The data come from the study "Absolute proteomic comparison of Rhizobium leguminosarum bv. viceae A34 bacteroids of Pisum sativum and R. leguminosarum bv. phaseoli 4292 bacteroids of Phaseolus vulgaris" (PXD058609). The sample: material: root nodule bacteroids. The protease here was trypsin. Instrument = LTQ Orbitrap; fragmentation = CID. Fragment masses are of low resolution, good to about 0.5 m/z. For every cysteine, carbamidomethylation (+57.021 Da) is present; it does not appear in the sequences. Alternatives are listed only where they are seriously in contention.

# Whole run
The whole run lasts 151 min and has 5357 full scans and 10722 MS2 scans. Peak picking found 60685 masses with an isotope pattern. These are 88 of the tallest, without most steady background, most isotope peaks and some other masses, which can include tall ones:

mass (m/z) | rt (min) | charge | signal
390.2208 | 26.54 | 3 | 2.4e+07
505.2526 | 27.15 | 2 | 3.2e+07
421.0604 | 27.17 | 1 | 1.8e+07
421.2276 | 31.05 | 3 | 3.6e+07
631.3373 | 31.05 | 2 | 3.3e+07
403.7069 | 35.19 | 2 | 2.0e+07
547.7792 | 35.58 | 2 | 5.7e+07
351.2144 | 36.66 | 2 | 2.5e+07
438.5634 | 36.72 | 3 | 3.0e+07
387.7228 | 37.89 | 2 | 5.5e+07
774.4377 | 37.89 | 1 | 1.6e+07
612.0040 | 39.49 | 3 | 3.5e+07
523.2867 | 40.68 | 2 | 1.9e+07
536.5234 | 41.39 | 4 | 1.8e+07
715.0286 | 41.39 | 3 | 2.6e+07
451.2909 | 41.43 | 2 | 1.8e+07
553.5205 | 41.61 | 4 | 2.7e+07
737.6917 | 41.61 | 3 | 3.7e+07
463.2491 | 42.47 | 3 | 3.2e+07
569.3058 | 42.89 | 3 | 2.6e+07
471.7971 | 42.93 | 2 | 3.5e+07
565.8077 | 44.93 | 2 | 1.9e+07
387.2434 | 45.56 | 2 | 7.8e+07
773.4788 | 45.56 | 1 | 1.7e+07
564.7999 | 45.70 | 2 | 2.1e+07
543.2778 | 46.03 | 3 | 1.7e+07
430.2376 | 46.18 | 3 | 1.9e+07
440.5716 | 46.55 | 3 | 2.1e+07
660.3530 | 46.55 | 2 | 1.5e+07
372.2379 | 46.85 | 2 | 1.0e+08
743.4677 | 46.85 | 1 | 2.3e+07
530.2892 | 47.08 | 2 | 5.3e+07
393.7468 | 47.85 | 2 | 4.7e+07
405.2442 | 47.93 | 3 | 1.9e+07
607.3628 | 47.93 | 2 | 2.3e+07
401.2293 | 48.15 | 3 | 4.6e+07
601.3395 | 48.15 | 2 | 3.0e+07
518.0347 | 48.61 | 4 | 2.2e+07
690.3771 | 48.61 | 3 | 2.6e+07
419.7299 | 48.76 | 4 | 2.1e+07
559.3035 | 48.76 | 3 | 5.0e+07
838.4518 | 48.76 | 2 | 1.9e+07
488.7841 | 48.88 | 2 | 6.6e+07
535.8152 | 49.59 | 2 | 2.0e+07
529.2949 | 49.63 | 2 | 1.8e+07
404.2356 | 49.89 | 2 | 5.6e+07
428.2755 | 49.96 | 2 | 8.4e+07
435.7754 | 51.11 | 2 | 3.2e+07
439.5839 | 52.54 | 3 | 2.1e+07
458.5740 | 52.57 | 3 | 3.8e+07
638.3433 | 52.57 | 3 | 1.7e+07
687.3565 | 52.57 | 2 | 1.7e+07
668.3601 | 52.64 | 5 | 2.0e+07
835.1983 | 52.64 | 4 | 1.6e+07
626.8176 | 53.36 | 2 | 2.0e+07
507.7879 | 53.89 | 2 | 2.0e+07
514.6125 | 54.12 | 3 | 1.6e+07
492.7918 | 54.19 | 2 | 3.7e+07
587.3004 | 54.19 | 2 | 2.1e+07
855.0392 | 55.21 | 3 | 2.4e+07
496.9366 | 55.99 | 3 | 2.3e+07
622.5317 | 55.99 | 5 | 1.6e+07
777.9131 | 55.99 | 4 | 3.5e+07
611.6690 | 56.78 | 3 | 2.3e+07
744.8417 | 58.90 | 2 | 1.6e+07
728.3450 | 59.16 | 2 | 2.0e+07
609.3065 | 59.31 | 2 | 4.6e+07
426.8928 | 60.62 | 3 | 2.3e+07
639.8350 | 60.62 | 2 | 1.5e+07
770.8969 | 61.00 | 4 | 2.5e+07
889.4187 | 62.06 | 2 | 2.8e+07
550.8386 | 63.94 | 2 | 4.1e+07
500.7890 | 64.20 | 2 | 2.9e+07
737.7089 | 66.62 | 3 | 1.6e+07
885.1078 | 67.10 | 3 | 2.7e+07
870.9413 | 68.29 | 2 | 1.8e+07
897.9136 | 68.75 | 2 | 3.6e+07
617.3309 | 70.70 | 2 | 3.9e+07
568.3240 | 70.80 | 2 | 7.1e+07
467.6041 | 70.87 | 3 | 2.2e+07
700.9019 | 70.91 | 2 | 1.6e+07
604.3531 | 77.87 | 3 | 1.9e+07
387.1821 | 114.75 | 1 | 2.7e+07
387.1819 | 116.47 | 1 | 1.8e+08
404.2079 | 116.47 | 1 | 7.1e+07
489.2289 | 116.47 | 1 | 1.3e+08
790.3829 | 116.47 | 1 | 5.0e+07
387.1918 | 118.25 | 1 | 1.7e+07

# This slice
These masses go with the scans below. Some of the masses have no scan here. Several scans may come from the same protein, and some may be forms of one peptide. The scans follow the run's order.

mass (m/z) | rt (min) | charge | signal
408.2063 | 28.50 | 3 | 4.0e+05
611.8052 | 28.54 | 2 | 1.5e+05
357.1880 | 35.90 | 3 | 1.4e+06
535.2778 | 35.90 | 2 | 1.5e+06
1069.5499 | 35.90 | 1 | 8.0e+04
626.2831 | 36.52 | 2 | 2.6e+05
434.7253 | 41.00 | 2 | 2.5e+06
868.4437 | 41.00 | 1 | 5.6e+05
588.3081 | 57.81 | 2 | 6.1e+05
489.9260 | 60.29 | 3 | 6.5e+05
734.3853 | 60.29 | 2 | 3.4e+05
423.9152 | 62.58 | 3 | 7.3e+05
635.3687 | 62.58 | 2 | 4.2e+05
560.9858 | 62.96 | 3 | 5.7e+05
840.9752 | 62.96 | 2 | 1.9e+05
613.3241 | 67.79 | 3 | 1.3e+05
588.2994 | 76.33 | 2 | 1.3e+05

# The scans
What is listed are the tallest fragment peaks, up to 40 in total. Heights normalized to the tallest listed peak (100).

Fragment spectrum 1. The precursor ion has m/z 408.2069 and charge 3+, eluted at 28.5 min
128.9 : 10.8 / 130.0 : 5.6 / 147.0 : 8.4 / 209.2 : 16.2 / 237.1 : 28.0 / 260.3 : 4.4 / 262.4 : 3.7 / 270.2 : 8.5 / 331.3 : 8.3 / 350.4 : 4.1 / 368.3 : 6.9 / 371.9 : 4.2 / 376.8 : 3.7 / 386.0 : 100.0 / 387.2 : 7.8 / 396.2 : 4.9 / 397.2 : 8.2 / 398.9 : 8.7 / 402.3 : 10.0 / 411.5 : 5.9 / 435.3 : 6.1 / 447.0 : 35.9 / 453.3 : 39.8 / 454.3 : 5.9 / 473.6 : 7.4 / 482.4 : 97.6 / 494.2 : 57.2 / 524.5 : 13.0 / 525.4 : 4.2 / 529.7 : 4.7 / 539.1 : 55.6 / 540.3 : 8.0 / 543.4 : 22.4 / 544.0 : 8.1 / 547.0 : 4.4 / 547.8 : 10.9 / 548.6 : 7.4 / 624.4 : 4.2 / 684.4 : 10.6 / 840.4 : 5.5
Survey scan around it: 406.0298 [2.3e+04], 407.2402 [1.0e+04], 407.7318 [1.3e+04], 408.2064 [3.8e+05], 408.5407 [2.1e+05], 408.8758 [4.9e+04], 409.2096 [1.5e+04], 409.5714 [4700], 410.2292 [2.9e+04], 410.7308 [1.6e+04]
Best hit: HVTDACHAALK
Certainty: secure
Source protein: Aldo/keto reductase (GR257_01345, A0A7K3V9V7)
Annotation: 147.0: y1, 209.2: a2, 237.1: b2, 260.3: y2, 270.2: y5(2+), 331.3: y3, 350.4: y6(2+), 386.0: y7(2+), 402.3: y4, 411.5: b7(2+), 447.0: b8(2+), 453.3: b4, 454.3: b4 isotope, 482.4: b9(2+), 494.2: y9(2+), 539.1: b10(2+) or y5, 543.4: y10(2+), 684.4: b6

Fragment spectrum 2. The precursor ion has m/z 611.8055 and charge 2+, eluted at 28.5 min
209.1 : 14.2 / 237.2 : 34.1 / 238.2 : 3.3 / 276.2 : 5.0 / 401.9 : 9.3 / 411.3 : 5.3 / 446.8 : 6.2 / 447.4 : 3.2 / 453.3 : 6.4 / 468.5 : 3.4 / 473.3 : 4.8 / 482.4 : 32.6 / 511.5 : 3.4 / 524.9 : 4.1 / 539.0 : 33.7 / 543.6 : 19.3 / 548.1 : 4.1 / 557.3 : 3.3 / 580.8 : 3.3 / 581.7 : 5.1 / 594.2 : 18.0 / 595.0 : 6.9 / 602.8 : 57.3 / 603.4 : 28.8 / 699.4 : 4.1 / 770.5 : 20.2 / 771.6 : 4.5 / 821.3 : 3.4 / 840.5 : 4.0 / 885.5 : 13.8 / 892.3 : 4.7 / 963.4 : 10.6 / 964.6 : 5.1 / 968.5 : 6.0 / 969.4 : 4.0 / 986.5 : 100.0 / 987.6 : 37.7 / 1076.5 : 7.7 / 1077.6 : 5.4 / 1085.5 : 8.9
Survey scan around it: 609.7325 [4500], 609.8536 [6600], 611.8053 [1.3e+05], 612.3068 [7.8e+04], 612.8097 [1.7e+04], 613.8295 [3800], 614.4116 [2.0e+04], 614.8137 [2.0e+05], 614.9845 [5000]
Same neutral mass as scan 1, at another charge and at about the same time. Recurring here: that scan's b2, b4, b9(2+) and y10(2+).
Best hit: HVTDACHAALK
Certainty: secure
Source protein: Aldo/keto reductase (GR257_01345, A0A7K3V9V7)
Annotation: 209.1: a2, 237.2: b2, 453.3: b4, 482.4: b9(2+), 539.0: b10(2+) or y5, 543.6: y10(2+), 602.8: precursor-H2O(2+), 699.4: y6, 770.5: y7, 771.6: y7 isotope, 821.3: b7, 885.5: y8, 892.3: b8, 963.4: b9, 968.5: y9-H2O, 986.5: y9, 987.6: y9 isotope, 1076.5: b10, 1077.6: b10 isotope, 1085.5: y10

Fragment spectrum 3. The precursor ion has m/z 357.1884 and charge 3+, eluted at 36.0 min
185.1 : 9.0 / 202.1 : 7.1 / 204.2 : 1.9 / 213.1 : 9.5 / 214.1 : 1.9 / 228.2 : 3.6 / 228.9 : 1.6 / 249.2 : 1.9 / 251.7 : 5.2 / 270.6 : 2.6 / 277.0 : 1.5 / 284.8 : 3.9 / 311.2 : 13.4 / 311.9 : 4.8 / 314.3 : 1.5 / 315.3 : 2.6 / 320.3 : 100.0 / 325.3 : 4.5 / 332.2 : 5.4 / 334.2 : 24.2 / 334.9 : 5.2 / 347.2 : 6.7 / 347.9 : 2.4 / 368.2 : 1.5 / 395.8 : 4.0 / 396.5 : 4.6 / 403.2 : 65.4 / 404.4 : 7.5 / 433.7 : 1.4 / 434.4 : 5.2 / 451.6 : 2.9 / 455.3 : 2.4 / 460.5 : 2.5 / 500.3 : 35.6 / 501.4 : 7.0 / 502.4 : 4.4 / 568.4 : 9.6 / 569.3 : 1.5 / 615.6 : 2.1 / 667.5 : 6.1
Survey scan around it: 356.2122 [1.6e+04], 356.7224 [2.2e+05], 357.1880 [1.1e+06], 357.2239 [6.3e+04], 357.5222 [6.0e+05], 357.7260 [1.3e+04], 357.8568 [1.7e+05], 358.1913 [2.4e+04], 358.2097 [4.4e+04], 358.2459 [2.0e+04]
Best hit: AMHDLVAQGK
Certainty: secure
Source protein: Aldo/keto reductase (GR257_01345, A0A7K3V9V7)
Annotation: 185.1: b2-H2O, 251.7: y5(2+), 284.8: b5(2+), 332.2: y3, 334.2: b6(2+), 403.2: y4, 404.4: y4 isotope, 455.3: b4, 568.4: b5, 569.3: b5 isotope, 615.6: y6, 667.5: b6

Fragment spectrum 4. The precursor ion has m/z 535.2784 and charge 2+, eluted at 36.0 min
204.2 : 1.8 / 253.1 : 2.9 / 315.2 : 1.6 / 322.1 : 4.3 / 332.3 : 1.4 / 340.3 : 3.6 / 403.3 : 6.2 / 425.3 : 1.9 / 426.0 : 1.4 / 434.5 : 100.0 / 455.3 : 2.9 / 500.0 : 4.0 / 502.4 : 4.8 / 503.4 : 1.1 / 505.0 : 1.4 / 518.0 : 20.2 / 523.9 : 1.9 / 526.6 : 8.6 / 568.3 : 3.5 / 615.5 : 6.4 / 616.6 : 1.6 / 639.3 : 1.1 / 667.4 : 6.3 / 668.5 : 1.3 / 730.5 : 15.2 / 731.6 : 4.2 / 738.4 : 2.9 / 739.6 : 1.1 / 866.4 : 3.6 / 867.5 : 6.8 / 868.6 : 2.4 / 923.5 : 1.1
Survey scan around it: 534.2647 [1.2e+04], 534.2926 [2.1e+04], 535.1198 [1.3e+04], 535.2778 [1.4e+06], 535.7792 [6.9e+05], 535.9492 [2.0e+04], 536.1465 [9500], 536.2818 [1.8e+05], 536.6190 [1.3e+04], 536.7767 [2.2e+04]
Same neutral mass as scan 3, in a different charge state and at about the same time. Recurring here: that scan's b4, b5, b6, y4 and y6.
Best hit: AMHDLVAQGK
Certainty: secure
Source protein: Aldo/keto reductase (GR257_01345, A0A7K3V9V7)
Annotation: 204.2: y2, 322.1: b3-H2O, 340.3: b3, 403.3: y4, 434.5: y8(2+), 455.3: b4, 500.0: y9(2+), 502.4: y5, 503.4: y5 isotope, 526.6: precursor-H2O(2+), 568.3: b5, 615.5: y6, 616.6: y6 isotope, 667.4: b6, 668.5: b6 isotope, 730.5: y7, 731.6: y7 isotope, 738.4: b7, 739.6: b7 isotope, 866.4: b8, 867.5: y8, 868.6: y8 isotope, 923.5: b9

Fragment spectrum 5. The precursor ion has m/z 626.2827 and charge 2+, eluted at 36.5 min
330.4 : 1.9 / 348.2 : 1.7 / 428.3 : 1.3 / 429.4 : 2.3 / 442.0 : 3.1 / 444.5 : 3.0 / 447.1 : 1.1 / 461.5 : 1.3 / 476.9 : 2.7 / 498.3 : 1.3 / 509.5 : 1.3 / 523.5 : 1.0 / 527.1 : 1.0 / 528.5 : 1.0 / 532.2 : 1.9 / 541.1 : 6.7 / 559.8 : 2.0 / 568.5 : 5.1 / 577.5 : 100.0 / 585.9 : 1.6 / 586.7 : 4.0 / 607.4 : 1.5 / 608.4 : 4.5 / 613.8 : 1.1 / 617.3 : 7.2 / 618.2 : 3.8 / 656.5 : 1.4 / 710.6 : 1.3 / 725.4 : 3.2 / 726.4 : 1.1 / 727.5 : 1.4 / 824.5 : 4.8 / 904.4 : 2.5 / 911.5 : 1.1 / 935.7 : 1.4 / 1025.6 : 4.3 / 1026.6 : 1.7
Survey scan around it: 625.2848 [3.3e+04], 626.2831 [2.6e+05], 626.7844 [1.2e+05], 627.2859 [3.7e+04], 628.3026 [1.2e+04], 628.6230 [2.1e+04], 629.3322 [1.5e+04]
Best hit: unassigned

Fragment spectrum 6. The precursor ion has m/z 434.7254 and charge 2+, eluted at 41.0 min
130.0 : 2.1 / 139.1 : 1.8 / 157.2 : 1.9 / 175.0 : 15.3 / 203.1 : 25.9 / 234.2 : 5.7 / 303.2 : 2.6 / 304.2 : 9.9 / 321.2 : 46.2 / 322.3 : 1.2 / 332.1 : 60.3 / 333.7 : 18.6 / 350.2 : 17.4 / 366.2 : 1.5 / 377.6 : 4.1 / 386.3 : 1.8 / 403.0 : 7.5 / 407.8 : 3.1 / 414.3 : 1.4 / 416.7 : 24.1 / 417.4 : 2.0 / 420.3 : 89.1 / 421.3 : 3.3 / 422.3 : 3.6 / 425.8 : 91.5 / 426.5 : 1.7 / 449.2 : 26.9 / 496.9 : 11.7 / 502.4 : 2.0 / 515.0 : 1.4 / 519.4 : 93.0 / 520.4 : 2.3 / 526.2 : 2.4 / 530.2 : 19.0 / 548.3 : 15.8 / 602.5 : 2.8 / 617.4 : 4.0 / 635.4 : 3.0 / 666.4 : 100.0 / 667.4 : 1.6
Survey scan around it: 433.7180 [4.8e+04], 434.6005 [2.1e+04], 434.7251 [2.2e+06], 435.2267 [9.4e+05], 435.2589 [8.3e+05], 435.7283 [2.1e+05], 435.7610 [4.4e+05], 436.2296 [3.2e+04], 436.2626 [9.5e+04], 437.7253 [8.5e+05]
Best hit: DSFVVSSK
Certainty: secure
Source protein: Aldo/keto reductase (GR257_01345, A0A7K3V9V7)
Annotation: 203.1: b2, 234.2: y2, 303.2: y3-H2O, 304.2: y3-NH3, 321.2: y3, 332.1: b3-H2O, 333.7: y6(2+), 350.2: b3, 420.3: y4, 425.8: precursor-H2O(2+), 449.2: b4, 502.4: y5-NH3, 519.4: y5, 548.3: b5, 617.4: b6-H2O, 635.4: b6, 666.4: y6, 667.4: y6 isotope

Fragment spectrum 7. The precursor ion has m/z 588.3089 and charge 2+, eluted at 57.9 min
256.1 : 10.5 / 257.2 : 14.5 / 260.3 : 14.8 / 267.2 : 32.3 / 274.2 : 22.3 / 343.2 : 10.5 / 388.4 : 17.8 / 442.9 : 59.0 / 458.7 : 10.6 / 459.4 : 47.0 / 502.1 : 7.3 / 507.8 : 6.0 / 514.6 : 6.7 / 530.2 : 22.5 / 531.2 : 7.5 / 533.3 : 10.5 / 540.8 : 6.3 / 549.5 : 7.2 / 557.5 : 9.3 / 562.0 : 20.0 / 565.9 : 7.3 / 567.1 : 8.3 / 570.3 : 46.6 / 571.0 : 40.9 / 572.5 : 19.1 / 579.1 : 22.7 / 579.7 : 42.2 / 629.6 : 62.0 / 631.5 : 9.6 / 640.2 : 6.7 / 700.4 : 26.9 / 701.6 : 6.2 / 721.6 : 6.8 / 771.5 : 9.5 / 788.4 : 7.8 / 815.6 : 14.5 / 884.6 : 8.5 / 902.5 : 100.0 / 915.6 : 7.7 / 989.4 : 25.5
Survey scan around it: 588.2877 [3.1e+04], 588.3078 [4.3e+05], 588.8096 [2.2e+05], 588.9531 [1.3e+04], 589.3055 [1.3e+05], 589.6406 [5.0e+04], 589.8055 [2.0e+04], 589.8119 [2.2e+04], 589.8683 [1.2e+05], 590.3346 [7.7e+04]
Best hit: WSSDAGLAQLK
Certainty: secure
Source protein: Aldo/keto reductase (GR257_01345, A0A7K3V9V7)
Annotation: 256.1: b2-H2O, 257.2: b2-NH3, 260.3: y2, 274.2: b2, 343.2: b3-H2O, 388.4: y3, 442.9: y9-H2O(2+), 459.4: y4, 572.5: y5, 579.7: precursor-H2O(2+), 629.6: y6, 700.4: y7, 701.6: y7 isotope, 788.4: b8, 815.6: y8, 884.6: y9-H2O, 902.5: y9

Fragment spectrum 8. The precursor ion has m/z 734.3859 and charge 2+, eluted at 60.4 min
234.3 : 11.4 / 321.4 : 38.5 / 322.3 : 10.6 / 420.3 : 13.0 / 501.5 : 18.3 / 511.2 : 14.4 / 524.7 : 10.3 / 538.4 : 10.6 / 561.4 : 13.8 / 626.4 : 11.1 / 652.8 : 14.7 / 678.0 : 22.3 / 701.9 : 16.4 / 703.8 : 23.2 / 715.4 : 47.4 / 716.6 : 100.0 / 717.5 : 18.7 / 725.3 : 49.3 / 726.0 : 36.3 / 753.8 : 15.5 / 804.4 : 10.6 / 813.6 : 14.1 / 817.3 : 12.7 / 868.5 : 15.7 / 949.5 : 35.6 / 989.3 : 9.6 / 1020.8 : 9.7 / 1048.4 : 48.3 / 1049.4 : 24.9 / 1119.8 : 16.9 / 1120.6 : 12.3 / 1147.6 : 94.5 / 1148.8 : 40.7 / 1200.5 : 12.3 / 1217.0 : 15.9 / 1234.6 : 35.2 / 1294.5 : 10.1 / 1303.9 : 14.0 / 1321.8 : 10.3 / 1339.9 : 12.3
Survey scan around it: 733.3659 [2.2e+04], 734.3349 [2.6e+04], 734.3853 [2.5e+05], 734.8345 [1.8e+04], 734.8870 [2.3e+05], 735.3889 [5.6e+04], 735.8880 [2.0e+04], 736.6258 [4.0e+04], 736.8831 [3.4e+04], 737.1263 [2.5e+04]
Compared with scan 6, this peptide measures about 599.32 Da heavier. Shared peaks include that scan's y2, y3 and y4. Shifted by that mass: that scan's b3 to 949.5 (b8 here), b4 to 1048.4 (b9 here), b5 to 1147.6 (b10 here), b6 to 1234.6 (b11 here).
Best hit: LGWSRDSFVVSSK
Certainty: probable
Source protein: Aldo/keto reductase (GR257_01345, A0A7K3V9V7)
Annotation: 234.3: y2, 321.4: y3, 420.3: y4, 501.5: y5-H2O, 678.0: y12(2+), 715.4: b6, 725.3: precursor-H2O(2+), 868.5: y8, 949.5: b8, 1048.4: b9, 1049.4: b9 isotope, 1147.6: b10, 1148.8: b10 isotope, 1234.6: b11, 1303.9: b12-H2O, 1321.8: b12

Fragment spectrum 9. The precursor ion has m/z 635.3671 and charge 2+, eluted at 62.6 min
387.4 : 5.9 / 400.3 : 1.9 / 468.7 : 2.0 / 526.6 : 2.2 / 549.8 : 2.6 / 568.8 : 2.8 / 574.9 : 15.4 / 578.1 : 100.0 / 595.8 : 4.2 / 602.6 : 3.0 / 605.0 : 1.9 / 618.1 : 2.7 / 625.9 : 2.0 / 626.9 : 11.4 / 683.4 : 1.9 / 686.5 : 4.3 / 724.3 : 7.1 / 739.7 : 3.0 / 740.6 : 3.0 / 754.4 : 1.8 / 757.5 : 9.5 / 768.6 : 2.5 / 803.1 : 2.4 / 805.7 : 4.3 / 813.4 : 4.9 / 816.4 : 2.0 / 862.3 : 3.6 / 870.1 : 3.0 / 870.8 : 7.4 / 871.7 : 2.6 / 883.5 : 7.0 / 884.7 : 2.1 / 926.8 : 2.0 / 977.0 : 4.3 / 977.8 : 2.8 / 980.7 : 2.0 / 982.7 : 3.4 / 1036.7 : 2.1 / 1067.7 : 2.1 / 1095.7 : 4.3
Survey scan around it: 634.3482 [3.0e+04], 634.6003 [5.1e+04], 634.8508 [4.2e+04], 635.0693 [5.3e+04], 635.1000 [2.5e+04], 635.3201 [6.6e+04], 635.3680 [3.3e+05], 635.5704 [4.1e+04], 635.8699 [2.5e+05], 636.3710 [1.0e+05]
Best hit: DAGRIAGLEVLR
Certainty: secure
Source protein: Chaperone protein DnaK (dnaK, B5ZWQ2) (or a close relative)
Annotation: 387.4: y3, 400.3: b4, 578.1: y11(2+), 686.5: y6, 740.6: y7-NH3, 754.4: b8, 757.5: y7, 870.8: y8, 871.7: y8 isotope, 883.5: b9, 884.7: b9 isotope, 982.7: b10, 1067.7: a11, 1095.7: b11

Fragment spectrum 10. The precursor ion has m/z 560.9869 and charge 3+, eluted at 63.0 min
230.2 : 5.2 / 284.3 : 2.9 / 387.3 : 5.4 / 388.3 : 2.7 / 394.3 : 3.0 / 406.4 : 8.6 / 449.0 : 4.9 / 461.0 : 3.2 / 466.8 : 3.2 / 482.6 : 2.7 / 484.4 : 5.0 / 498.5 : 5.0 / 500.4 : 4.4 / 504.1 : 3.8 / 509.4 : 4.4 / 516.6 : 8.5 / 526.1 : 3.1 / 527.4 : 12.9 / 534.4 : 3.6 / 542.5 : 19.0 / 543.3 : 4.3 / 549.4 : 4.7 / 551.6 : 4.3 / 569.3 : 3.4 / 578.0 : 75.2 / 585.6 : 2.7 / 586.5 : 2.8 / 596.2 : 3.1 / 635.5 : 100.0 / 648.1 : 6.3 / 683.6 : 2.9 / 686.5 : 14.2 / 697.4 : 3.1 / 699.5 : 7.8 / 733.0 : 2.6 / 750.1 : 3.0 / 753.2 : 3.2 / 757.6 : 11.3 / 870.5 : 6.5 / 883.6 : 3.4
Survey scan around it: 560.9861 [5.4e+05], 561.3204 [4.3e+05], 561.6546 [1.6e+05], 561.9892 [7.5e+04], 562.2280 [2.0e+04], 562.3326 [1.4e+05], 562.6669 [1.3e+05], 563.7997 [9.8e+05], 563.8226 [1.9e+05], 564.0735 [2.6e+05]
Compared with scan 9, this peptide measures about 411.22 Da heavier. The peaks in common include scan 9's y3, y6, y7 and y11(2+).
Best hit: [Gln->pyro-Glu]-QATKDAGRIAGLEVLR
Certainty: secure
Source protein: Chaperone protein DnaK (dnaK, B5ZWQ2)
Annotation: 284.3: b3, 387.3: y3, 394.3: b4-H2O, 406.4: b8(2+), 516.6: y4, 542.5: y10(2+), 578.0: y11(2+), 635.5: y12(2+), 648.1: b13(2+), 686.5: y6, 699.5: y13(2+), 750.1: y14(2+), 757.6: y7

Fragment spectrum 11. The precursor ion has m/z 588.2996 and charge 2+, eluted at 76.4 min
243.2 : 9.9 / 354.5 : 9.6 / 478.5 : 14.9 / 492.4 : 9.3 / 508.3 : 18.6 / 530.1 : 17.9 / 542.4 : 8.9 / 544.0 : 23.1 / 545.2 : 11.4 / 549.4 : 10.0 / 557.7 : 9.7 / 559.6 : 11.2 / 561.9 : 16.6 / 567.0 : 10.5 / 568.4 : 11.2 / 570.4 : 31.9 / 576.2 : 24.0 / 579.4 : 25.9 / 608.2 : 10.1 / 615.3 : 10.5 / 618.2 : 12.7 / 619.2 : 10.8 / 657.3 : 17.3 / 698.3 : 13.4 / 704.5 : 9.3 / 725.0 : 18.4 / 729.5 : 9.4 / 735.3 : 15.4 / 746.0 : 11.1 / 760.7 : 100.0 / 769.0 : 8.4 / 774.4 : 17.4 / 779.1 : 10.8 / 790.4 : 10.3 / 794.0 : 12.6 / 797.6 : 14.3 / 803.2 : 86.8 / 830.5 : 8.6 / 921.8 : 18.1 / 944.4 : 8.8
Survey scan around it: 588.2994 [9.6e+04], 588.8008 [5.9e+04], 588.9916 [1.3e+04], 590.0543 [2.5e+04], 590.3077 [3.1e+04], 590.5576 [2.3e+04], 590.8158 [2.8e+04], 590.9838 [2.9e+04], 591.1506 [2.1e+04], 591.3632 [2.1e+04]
Best hit: unknown

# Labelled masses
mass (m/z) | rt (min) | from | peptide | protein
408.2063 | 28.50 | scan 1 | HVTDACHAALK | Aldo/keto reductase (A0A7K3V9V7)
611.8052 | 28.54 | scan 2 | HVTDACHAALK | Aldo/keto reductase (A0A7K3V9V7)
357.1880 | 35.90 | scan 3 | AMHDLVAQGK | Aldo/keto reductase (A0A7K3V9V7)
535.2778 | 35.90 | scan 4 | AMHDLVAQGK | Aldo/keto reductase (A0A7K3V9V7)
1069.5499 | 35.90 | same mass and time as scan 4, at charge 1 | AMHDLVAQGK | Aldo/keto reductase (A0A7K3V9V7)
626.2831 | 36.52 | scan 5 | unknown | -
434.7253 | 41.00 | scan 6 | DSFVVSSK | Aldo/keto reductase (A0A7K3V9V7)
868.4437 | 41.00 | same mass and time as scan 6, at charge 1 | DSFVVSSK | Aldo/keto reductase (A0A7K3V9V7)
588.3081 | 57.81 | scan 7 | WSSDAGLAQLK | Aldo/keto reductase (A0A7K3V9V7)
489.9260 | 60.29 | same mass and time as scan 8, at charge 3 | LGWSRDSFVVSSK | Aldo/keto reductase (A0A7K3V9V7)
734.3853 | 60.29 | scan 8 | LGWSRDSFVVSSK | Aldo/keto reductase (A0A7K3V9V7)
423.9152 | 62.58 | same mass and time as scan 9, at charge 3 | DAGRIAGLEVLR | dnaK (or a close relative)
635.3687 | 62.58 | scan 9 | DAGRIAGLEVLR | dnaK (or a close relative)
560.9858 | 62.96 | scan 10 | [Gln->pyro-Glu]-QATKDAGRIAGLEVLR | dnaK
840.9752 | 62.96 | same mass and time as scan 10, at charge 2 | [Gln->pyro-Glu]-QATKDAGRIAGLEVLR | dnaK
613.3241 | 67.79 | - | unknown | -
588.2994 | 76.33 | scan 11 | unknown | -

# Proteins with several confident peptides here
- Scans 1, 2, 3, 4, 6, 7 and 8: 5 peptides of Aldo/keto reductase (GR257_01345, A0A7K3V9V7). These scans cover residues 70-82, 99-109, 136-145 and 241-251 of its 329 residues.
- Scans 9 and 10: 2 peptides of Chaperone protein DnaK (dnaK, B5ZWQ2). These scans cover residues 152-167 of its 639 residues. 1 of the peptides could also come from a close relative.